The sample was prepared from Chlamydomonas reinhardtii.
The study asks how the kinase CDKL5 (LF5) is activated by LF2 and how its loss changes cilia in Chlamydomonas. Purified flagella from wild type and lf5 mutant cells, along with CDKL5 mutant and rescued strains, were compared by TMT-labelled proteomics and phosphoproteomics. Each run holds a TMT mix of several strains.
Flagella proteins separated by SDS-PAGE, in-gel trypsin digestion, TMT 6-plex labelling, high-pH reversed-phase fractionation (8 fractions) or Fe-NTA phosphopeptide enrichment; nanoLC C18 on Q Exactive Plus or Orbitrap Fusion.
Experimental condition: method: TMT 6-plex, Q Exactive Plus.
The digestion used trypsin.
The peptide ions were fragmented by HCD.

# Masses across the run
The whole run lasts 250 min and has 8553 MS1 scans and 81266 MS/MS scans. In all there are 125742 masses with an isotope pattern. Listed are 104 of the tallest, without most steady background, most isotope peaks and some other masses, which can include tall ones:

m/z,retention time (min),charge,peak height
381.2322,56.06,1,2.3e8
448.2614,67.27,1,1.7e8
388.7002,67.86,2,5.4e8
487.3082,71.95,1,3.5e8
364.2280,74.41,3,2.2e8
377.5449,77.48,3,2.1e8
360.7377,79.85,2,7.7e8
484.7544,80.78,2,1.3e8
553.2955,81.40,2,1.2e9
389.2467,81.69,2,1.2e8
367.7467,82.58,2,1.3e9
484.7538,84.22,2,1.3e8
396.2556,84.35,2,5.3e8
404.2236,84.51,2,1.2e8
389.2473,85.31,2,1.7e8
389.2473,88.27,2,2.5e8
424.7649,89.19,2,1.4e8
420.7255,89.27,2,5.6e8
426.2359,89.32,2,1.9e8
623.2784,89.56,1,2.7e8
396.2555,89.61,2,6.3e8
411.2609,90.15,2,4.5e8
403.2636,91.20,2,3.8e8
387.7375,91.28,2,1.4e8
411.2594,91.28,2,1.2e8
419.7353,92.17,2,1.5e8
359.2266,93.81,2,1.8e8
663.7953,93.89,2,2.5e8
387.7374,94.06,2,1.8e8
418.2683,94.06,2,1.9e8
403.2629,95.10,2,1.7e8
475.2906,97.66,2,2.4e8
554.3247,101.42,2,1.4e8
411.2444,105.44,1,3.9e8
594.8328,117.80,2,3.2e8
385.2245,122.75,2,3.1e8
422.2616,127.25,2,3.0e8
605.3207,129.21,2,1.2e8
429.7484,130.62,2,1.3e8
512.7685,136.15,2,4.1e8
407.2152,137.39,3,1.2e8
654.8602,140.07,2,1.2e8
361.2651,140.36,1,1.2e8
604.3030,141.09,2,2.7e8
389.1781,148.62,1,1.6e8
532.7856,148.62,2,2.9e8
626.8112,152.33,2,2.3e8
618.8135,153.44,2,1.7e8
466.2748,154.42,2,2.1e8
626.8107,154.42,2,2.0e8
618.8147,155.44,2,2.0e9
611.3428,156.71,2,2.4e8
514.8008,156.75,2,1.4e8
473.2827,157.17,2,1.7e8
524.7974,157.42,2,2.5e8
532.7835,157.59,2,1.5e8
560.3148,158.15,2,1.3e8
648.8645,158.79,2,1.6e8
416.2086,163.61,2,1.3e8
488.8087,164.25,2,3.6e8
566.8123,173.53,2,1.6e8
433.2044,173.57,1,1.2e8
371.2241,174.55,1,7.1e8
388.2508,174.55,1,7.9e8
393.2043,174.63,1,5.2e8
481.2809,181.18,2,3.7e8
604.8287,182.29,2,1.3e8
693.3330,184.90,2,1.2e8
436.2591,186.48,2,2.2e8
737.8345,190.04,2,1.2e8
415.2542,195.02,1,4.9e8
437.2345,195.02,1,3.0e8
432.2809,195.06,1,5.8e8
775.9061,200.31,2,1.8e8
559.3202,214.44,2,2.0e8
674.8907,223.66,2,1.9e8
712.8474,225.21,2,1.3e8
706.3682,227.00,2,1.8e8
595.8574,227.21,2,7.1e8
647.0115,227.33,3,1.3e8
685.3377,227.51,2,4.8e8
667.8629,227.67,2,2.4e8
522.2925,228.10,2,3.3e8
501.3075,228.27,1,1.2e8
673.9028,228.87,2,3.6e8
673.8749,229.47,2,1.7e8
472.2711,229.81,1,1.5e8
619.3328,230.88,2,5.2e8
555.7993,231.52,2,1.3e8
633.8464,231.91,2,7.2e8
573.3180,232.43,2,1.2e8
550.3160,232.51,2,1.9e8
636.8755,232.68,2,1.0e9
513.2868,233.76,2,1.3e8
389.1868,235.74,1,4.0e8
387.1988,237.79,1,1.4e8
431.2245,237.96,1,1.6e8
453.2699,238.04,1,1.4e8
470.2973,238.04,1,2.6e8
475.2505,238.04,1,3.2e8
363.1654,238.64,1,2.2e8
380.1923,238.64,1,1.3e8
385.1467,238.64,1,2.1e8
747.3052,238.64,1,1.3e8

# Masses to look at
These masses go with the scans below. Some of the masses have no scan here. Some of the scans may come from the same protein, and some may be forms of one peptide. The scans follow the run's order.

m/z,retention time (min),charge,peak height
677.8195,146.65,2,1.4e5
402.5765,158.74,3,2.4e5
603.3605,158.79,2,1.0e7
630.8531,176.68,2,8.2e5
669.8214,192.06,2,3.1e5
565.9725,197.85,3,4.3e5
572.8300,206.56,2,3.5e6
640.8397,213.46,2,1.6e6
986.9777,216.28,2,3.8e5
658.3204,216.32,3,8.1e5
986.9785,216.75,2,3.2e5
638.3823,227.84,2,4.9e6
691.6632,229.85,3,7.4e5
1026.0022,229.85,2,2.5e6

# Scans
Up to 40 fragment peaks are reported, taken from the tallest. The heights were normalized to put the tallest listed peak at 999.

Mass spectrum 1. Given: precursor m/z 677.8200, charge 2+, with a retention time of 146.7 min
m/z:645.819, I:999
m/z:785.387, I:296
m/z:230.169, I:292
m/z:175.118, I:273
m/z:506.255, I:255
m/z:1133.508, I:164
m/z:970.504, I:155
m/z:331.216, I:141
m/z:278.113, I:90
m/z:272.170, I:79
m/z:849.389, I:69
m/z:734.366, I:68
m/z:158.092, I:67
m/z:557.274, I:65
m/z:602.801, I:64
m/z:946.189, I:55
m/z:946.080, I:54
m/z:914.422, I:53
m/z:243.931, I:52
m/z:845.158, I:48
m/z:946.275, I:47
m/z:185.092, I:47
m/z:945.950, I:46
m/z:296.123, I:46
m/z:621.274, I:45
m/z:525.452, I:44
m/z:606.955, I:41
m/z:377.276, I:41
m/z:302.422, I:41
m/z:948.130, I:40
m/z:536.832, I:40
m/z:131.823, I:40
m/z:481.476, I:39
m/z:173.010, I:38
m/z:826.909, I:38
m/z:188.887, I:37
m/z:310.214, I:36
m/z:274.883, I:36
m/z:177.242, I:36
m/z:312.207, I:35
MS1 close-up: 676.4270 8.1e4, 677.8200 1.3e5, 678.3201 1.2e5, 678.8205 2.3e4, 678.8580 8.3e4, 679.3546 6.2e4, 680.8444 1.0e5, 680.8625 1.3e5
Explained peaks:
175.118 → y1 +R
506.255 → b2 +(tmt)-EM(ox)
621.274 → b3 +D
734.366 → b4 +L
849.389 → b5 +D
158.092 → y1-17
785.387 → b5-64
331.216 → a1
230.169 → cleaved tag
Top candidate: (tmt)-EM(ox)DLDETTR, very strong
Source protein: AAA+ ATPase domain-containing protein (CHLRE_16g685450v5, A0A2K3CUR8)

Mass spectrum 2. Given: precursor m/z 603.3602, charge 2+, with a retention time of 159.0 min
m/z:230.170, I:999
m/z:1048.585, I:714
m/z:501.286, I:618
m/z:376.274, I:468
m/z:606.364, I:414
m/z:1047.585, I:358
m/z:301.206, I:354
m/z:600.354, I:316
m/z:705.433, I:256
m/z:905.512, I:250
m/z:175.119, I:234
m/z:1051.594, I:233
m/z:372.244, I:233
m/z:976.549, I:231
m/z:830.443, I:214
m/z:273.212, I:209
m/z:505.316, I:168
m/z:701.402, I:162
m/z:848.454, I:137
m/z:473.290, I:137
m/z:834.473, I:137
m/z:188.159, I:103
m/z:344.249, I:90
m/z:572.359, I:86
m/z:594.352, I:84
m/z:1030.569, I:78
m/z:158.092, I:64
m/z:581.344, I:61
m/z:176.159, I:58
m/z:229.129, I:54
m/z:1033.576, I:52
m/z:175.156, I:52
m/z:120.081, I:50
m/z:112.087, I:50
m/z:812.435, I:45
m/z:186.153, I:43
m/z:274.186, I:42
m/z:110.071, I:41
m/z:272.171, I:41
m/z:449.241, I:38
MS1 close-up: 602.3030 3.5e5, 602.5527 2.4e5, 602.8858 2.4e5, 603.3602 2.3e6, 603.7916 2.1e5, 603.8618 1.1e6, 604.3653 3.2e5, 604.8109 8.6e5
Explained peaks:
376.274 → y1 +K(tmt)
505.316 → y2 +E
606.364 → y3 +T
705.433 → y4 +V
834.473 → y5 +E
905.512 → y6 +A
301.206 → b1 +(tmt)-A
372.244 → b2 +A
501.286 → b3 +E
600.354 → b4 +V
701.402 → b5 +T
830.443 → b6 +E
812.435 → b6-18
273.212 → a1
344.249 → a2
473.290 → a3
572.359 → a4
594.352 → parent-18^2
230.170 → cleaved tag
Top candidate: (tmt)-AAEVTEK(tmt), very strong
Source protein: AAA+ ATPase domain-containing protein (CHLRE_16g685450v5, A0A2K3CUR8)

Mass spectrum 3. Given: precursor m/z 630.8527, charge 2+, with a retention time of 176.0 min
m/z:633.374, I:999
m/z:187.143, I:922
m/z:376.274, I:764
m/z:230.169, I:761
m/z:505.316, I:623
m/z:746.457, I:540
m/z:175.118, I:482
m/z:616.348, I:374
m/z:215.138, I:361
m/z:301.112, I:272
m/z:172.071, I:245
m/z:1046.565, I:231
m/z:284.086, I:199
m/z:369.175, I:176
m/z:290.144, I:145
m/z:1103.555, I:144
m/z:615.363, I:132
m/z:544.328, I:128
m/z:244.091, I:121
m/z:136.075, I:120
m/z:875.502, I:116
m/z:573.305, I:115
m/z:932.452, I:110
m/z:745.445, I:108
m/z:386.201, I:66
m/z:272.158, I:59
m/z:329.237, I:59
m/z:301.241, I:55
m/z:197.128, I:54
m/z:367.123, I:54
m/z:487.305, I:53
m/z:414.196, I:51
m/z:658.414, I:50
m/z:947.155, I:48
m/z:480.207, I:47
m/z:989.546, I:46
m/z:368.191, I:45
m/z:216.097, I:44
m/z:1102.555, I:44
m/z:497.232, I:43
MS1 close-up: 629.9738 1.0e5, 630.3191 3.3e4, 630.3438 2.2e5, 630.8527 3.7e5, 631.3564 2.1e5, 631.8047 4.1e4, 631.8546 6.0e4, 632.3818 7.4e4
Explained peaks:
376.274 → y1 +K(tmt)
505.316 → y2 +E
633.374 → y3 +Q
746.457 → y4 +I
875.502 → y5 +E
989.546 → y6 +N
1046.565 → y7 +G
215.138 → b2 +TL
272.158 → b3 +G
386.201 → b4 +N
487.305 → y2-18
615.363 → y3-18
616.348 → y3-17
197.128 → b2-18
368.191 → b4-18
369.175 → b4-17
497.232 → b5-18
187.143 → a2
172.071 → internal GN
216.097 → internal NE-28
244.091 → internal NE
301.112 → internal GNE
414.196 → internal LGNE
230.169 → cleaved tag
Top candidate: TLGNEIQEK(tmt), very strong
Source protein: AAA+ ATPase domain-containing protein (CHLRE_16g685450v5, A0A2K3CUR8)

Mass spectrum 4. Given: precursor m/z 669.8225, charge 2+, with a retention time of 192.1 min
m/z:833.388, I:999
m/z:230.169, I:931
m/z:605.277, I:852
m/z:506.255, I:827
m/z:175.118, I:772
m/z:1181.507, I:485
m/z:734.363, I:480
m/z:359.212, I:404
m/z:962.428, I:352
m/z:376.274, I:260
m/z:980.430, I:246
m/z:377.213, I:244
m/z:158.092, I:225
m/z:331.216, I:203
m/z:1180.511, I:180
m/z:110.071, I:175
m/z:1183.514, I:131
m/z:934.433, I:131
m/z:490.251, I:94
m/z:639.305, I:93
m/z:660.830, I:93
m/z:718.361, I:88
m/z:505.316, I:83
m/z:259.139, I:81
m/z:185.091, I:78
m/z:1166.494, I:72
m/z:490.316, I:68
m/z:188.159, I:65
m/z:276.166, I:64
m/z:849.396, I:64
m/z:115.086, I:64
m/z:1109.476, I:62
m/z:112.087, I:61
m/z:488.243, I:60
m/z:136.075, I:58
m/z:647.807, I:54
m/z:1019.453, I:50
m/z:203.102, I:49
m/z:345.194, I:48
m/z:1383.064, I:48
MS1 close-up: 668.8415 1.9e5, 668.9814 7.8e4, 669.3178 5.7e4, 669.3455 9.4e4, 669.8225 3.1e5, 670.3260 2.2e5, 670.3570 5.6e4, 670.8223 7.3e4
Against scan 1, this peptide measures about 16.00 Da lighter. Shared peaks include scan 1's y1. Shifted by that mass: scan 1's b2 to 490.251, b3 to 605.277, b4 to 718.361, b5 to 833.388.
Explained peaks:
175.118 → y1 +R
276.166 → y2 +T
377.213 → y3 +T
506.255 → y4 +E
734.363 → y6 +LD
849.396 → y7 +D
980.430 → y8 +M
359.212 → b1 +(tmt)-E
490.251 → b2 +M
605.277 → b3 +D
718.361 → b4 +L
833.388 → b5 +D
962.428 → b6 +E
158.092 → y1-17
259.139 → y2-17
488.243 → y4-18
331.216 → a1
934.433 → a6
185.091 → internal TT-18
203.102 → internal TT
112.087 → imm(R-17)
230.169 → cleaved tag
Top candidate: (tmt)-EMDLDETTR, very strong
Source protein: AAA+ ATPase domain-containing protein (CHLRE_16g685450v5, A0A2K3CUR8)

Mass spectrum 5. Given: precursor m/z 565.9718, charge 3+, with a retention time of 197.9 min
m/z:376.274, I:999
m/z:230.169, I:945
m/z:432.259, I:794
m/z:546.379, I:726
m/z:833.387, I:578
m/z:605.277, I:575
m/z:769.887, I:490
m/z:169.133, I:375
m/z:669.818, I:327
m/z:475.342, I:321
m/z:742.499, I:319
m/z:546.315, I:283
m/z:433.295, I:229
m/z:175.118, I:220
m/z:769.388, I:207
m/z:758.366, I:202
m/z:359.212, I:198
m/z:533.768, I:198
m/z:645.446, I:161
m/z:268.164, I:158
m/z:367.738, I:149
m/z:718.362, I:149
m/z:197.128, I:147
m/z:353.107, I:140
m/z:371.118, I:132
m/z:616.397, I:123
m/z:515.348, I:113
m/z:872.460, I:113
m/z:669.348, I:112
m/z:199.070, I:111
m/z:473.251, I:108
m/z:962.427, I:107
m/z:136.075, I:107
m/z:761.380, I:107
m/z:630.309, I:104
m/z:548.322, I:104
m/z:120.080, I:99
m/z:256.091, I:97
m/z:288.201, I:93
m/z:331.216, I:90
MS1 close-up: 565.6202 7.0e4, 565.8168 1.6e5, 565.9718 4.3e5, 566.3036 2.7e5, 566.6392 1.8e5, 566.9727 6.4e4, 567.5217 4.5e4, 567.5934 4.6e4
Relative to scan 4, this peptide measures about 357.26 Da heavier. The peaks in common include scan 4's b1, b3, b4, b5 and b6.
Explained peaks:
376.274 → y1 +K(tmt)
367.738 → y4^2 +TTR
432.259 → y5^2 +E
546.315 → y7^2 +LD
669.348 → y9^2 +MD
359.212 → b1 +(tmt)-E
605.277 → b3 +MD
718.362 → b4 +L
833.387 → b5 +D
962.427 → b6 +E
515.348 → y2-17
616.397 → y3-17
331.216 → a1
230.169 → cleaved tag
Top candidate: (tmt)-EMDLDETTRK(tmt), very strong
Source protein: AAA+ ATPase domain-containing protein (CHLRE_16g685450v5, A0A2K3CUR8)

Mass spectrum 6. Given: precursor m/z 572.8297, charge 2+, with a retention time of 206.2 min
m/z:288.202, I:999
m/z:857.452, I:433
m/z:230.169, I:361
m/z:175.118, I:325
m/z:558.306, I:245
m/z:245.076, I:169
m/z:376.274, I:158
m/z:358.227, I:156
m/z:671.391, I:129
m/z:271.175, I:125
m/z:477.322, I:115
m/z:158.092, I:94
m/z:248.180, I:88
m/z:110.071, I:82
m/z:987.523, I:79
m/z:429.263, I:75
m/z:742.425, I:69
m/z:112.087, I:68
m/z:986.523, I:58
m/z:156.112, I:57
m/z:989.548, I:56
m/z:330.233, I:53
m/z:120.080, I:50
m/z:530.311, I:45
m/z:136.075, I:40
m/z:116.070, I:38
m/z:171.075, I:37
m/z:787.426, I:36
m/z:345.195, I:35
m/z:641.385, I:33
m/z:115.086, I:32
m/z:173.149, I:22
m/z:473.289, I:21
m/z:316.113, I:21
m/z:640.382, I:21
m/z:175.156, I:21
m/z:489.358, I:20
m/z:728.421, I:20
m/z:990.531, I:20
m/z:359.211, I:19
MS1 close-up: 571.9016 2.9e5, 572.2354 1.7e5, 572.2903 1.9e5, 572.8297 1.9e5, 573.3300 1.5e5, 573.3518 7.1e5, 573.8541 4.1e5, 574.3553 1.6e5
Explained peaks:
175.118 → y1 +R
288.202 → y2 +L
787.426 → y7
358.227 → b1 +(tmt)-Q
429.263 → b2 +A
558.306 → b3 +E
671.391 → b4 +L
742.425 → b5 +A
857.452 → b6 +D
158.092 → y1-17
271.175 → y2-17
330.233 → a1
530.311 → a3
112.087 → imm(R-17)
230.169 → cleaved tag
Top candidate: (tmt)-QAELADLR, very strong
Source protein: AAA+ ATPase domain-containing protein (CHLRE_16g685450v5, A0A2K3CUR8)

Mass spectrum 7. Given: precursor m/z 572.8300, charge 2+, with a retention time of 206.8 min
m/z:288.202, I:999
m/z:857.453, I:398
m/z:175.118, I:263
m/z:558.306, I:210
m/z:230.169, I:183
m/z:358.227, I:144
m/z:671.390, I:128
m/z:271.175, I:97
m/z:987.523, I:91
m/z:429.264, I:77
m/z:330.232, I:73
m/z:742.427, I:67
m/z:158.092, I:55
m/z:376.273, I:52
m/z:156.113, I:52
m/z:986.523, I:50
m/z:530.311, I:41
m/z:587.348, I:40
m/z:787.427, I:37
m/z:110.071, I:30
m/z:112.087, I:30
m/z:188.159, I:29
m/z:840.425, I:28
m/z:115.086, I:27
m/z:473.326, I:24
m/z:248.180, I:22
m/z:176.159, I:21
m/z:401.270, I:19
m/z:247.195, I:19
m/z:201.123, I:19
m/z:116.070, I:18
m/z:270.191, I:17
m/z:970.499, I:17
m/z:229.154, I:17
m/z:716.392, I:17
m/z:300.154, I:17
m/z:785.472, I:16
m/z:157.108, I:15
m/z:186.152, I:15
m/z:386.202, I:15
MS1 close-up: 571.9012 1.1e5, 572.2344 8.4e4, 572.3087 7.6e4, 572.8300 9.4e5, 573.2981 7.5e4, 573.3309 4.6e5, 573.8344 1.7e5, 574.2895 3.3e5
Same precursor as scan 6. Shared peaks include scan 6's b2, b3, b4, b5, b6, y1, y2 and y7.
Explained peaks:
175.118 → y1 +R
288.202 → y2 +L
587.348 → y5 +LAD
716.392 → y6 +E
787.427 → y7 +A
358.227 → b1 +(tmt)-Q
429.264 → b2 +A
558.306 → b3 +E
671.390 → b4 +L
742.427 → b5 +A
857.453 → b6 +D
157.108 → y1-18
158.092 → y1-17
270.191 → y2-18
271.175 → y2-17
386.202 → y3-17
840.425 → b6-17
330.232 → a1
401.270 → a2
530.311 → a3
300.154 → internal LAD
112.087 → imm(R-17)
230.169 → cleaved tag
Top candidate: (tmt)-QAELADLR, very strong
Source protein: AAA+ ATPase domain-containing protein (CHLRE_16g685450v5, A0A2K3CUR8)

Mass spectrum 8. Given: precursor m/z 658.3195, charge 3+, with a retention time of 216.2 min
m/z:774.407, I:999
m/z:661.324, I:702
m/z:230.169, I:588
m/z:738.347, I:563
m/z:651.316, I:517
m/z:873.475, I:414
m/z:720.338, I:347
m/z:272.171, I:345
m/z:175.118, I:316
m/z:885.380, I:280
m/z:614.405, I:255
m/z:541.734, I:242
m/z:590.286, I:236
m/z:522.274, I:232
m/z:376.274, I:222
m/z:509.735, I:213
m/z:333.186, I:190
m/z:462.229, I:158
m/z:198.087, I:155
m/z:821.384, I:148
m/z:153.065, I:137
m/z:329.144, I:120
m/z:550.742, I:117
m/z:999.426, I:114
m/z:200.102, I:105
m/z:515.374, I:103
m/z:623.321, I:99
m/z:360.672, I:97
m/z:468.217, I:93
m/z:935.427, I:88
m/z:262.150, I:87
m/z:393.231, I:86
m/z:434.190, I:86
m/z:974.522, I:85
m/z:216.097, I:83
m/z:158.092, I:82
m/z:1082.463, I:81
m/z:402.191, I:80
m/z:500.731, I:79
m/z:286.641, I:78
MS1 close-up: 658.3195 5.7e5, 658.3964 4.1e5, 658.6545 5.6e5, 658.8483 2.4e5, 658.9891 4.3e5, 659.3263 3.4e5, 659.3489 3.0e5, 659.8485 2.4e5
Explained peaks:
175.118 → y1 +R
262.150 → y2 +S
333.186 → y3 +A
462.229 → y4 +E
590.286 → y5 +Q
661.324 → y6 +A
774.407 → y7 +L
873.475 → y8 +V
974.522 → y9 +T
393.231 → b1 +(tmt)-Y
522.274 → b2 +E
651.316 → b3 +E
738.347 → b4 +S
885.380 → b5 +M(ox)
999.426 → b6 +N
158.092 → y1-17
286.641 → y5-18^2
720.338 → b4-18
821.384 → b5-64
935.427 → b6-64
1082.463 → b7-18
623.321 → a3
198.087 → internal NT-18
200.102 → internal AQ
216.097 → internal NT
329.144 → internal AQE
230.169 → cleaved tag
Top candidate: (tmt)-YEESM(ox)NTVLAQEASR, very strong
Source protein: AAA+ ATPase domain-containing protein (CHLRE_16g685450v5, A0A2K3CUR8)

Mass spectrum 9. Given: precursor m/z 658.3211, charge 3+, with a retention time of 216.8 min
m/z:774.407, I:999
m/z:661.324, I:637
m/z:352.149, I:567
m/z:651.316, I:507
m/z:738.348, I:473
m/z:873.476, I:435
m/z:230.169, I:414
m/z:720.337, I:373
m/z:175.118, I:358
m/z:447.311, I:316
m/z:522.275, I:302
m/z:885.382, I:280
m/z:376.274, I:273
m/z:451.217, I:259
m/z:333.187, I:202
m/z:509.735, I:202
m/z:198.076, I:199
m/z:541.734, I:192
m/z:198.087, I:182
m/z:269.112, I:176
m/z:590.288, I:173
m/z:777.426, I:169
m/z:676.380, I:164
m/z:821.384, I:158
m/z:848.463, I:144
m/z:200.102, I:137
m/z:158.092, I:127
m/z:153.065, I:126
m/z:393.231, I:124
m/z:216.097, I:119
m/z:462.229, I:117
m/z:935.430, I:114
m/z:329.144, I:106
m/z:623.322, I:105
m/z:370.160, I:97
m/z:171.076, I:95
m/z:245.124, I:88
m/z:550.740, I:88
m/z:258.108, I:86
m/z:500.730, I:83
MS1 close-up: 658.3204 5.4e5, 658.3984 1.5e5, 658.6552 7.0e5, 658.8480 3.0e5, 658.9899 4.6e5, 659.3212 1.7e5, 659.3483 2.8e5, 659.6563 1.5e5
The same precursor as scan 8. Shared peaks include that scan's b5, y1, y3, y4, y5, y6, y7 and y8.
Explained peaks:
175.118 → y1 +R
333.187 → y3 +AS
462.229 → y4 +E
590.288 → y5 +Q
661.324 → y6 +A
774.407 → y7 +L
873.476 → y8 +V
393.231 → b1 +(tmt)-Y
522.275 → b2 +E
651.316 → b3 +E
738.348 → b4 +S
885.382 → b5 +M(ox)
158.092 → y1-17
245.124 → y2-17
720.337 → b4-18
821.384 → b5-64
935.430 → b6-64
623.322 → a3
198.087 → internal NT-18
200.102 → internal AQ
216.097 → internal NT
258.108 → internal QE
329.144 → internal AQE
230.169 → cleaved tag
Top candidate: (tmt)-YEESM(ox)NTVLAQEASR, very strong
Source protein: AAA+ ATPase domain-containing protein (CHLRE_16g685450v5, A0A2K3CUR8)

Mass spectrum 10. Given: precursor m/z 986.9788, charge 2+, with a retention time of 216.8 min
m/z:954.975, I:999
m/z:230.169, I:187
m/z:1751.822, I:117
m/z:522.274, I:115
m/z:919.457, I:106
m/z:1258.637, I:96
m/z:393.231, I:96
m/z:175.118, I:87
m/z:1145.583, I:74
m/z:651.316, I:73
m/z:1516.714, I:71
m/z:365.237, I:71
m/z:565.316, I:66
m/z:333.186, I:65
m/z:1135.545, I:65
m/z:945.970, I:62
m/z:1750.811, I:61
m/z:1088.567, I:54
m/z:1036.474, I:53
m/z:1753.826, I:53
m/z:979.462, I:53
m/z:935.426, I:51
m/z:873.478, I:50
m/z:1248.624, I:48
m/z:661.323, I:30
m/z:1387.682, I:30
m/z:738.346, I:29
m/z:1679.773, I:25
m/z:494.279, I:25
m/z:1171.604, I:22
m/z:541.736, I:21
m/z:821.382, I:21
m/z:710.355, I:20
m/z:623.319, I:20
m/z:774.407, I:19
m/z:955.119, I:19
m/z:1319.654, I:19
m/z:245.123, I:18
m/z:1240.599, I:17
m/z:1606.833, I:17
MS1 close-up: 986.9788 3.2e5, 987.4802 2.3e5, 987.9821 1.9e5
The same neutral mass as scan 9, in a different charge state and at about the same time. The peaks in common include scan 9's b2, b3, b4, y1, y3, y6, y7 and y8.
Explained peaks:
175.118 → y1 +R
333.186 → y3 +AS
661.323 → y6 +AQE
774.407 → y7 +L
873.478 → y8 +V
1088.567 → y10 +NT
393.231 → b1 +(tmt)-Y
522.274 → b2 +E
651.316 → b3 +E
738.346 → b4 +S
245.123 → y2-17
1171.604 → y11-64
1258.637 → y12-64
1387.682 → y13-64
1516.714 → y14-64
821.382 → b5-64
935.426 → b6-64
1036.474 → b7-64
1135.545 → b8-64
1248.624 → b9-64
1319.654 → b10-64
365.237 → a1
494.279 → a2
623.319 → a3
710.355 → a4
954.975 → parent-64^2
230.169 → cleaved tag
Top candidate: (tmt)-YEESM(ox)NTVLAQEASR, very strong
Source protein: AAA+ ATPase domain-containing protein (CHLRE_16g685450v5, A0A2K3CUR8)

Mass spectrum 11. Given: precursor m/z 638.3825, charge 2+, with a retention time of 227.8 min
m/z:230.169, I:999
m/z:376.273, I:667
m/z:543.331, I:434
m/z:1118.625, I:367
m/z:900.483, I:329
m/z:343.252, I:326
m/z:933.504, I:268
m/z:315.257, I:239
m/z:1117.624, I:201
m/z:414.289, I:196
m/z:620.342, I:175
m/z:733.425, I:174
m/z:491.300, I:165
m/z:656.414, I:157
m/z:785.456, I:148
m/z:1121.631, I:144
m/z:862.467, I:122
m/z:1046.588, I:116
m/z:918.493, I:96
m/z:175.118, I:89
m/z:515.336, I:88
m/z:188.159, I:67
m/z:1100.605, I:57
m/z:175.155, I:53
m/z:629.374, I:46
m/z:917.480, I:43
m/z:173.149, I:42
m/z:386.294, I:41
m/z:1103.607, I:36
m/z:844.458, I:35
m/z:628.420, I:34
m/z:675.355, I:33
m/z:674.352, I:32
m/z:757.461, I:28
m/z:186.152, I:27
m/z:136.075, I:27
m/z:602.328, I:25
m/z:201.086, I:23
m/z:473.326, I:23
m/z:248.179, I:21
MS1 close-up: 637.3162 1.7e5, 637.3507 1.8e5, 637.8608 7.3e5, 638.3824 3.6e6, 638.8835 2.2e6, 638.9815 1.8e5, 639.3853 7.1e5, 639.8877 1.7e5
Explained peaks:
376.273 → y1 +K(tmt)
491.300 → y2 +D
620.342 → y3 +E
733.425 → y4 +I
862.467 → y5 +E
933.504 → y6 +A
343.252 → b1 +(tmt)-L
414.289 → b2 +A
543.331 → b3 +E
656.414 → b4 +I
785.456 → b5 +E
900.483 → b6 +D
602.328 → y3-18
844.458 → y5-18
315.257 → a1
386.294 → a2
515.336 → a3
628.420 → a4
757.461 → a5
629.374 → parent-18^2
201.086 → internal AE
230.169 → cleaved tag
Top candidate: (tmt)-LAEIEDK(tmt), very strong
Source protein: AAA+ ATPase domain-containing protein (CHLRE_16g685450v5, A0A2K3CUR8)

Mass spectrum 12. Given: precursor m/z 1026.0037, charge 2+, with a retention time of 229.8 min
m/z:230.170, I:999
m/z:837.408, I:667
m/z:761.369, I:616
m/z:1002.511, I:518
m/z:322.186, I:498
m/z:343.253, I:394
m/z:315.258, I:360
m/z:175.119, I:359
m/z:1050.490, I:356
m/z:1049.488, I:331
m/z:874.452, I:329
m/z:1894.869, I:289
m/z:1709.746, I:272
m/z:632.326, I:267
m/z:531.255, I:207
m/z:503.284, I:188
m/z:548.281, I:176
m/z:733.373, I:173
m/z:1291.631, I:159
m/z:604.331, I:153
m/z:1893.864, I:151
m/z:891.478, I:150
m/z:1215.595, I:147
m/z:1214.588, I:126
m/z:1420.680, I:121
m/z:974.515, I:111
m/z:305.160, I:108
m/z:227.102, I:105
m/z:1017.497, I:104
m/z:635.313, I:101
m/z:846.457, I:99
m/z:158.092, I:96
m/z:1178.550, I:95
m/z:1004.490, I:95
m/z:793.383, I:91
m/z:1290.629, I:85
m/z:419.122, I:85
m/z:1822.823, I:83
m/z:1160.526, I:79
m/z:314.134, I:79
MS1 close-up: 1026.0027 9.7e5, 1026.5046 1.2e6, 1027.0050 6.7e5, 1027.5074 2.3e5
Explained peaks:
175.119 → y1 +R
322.186 → y2 +F
548.281 → y4 +PE
635.313 → y5 +S
837.408 → y7 +TT
1049.488 → y9 +PD
1290.629 → y11 +LQ
343.253 → b1 +(tmt)-I
503.284 → b2 +C(cam)
632.326 → b3 +E
761.369 → b4 +E
874.452 → b5 +L
1002.511 → b6 +Q
1214.588 → b8 +PD
158.092 → y1-17
305.160 → y2-17
531.255 → y4-17
1160.526 → y10-17
315.258 → a1
604.331 → a3
733.373 → a4
846.457 → a5
974.515 → a6
227.102 → internal PE
314.134 → internal PDT
419.122 → internal C(cam)EE
230.170 → cleaved tag
1050.490 → y9 isotope
1215.595 → b8 isotope
Top candidate: (tmt)-IC(cam)EELQPDTTSPEFR, very strong
Source protein: AAA+ ATPase domain-containing protein (CHLRE_16g685450v5, A0A2K3CUR8)

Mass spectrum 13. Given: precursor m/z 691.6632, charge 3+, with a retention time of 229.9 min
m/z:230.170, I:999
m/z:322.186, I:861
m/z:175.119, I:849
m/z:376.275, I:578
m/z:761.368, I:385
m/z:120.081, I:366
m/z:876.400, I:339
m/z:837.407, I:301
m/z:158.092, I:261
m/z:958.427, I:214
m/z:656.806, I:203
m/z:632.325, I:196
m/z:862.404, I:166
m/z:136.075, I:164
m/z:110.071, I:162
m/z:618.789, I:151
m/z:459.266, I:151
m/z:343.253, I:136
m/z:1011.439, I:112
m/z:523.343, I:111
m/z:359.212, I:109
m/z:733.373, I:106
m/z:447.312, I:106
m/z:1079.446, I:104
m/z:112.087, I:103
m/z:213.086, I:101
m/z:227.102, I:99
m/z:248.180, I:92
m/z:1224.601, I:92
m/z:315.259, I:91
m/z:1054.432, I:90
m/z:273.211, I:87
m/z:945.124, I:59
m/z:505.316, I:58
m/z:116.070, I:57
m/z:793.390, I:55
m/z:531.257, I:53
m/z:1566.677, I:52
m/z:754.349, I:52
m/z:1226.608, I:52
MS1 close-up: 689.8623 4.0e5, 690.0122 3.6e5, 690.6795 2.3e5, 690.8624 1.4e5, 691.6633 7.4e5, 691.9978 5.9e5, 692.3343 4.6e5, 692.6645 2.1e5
Explained peaks:
175.119 → y1 +R
322.186 → y2 +F
837.407 → y7
656.806 → y11^2
343.253 → b1 +(tmt)-I
632.325 → b3 +C(cam)E
761.368 → b4 +E
158.092 → y1-17
531.257 → y4-17
1054.432 → y9-17
315.259 → a1
733.373 → a4
227.102 → internal PE
112.087 → imm(R-17)
120.081 → imm(F)
230.170 → cleaved tag
Top candidate: (tmt)-IC(cam)EELQPDTTSPEFR with a sodium ion in place of a proton (+21.982 Da) (unlocalised), weak
Source protein: AAA+ ATPase domain-containing protein (CHLRE_16g685450v5, A0A2K3CUR8), if the peptide is right

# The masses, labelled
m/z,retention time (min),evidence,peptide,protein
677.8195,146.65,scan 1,(tmt)-EM(ox)DLDETTR,AAA+ ATPase domain-containing protein (A0A2K3CUR8)
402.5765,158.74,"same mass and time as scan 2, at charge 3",(tmt)-AAEVTEK(tmt),AAA+ ATPase domain-containing protein (A0A2K3CUR8)
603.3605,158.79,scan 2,(tmt)-AAEVTEK(tmt),AAA+ ATPase domain-containing protein (A0A2K3CUR8)
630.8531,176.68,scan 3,TLGNEIQEK(tmt),AAA+ ATPase domain-containing protein (A0A2K3CUR8)
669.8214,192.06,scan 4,(tmt)-EMDLDETTR,AAA+ ATPase domain-containing protein (A0A2K3CUR8)
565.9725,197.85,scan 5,(tmt)-EMDLDETTRK(tmt),AAA+ ATPase domain-containing protein (A0A2K3CUR8)
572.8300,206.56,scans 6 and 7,(tmt)-QAELADLR,AAA+ ATPase domain-containing protein (A0A2K3CUR8)
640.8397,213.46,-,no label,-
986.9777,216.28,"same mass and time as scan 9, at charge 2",(tmt)-YEESM(ox)NTVLAQEASR,AAA+ ATPase domain-containing protein (A0A2K3CUR8)
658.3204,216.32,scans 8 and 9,(tmt)-YEESM(ox)NTVLAQEASR,AAA+ ATPase domain-containing protein (A0A2K3CUR8)
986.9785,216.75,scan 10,(tmt)-YEESM(ox)NTVLAQEASR,AAA+ ATPase domain-containing protein (A0A2K3CUR8)
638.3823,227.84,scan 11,(tmt)-LAEIEDK(tmt),AAA+ ATPase domain-containing protein (A0A2K3CUR8)
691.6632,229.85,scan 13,"(tmt)-IC(cam)EELQPDTTSPEFR plus a sodium ion in place of a proton (+21.982 Da), site not determined (only a guess)","AAA+ ATPase domain-containing protein (A0A2K3CUR8), if the peptide is right"
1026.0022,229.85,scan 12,(tmt)-IC(cam)EELQPDTTSPEFR,AAA+ ATPase domain-containing protein (A0A2K3CUR8)

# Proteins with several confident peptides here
- Scans 1, 2, 3, 4, 5, 6, 7, 8, 9, 10, 11 and 12: 8 peptides of AAA+ ATPase domain-containing protein (CHLRE_16g685450v5, A0A2K3CUR8). These scans cover residues 2692-2701, 3007-3014, 3317-3323, 3350-3358, 3361-3367, 3675-3689 and 3960-3974 of its 4209 residues. Scan 13 may belong here too.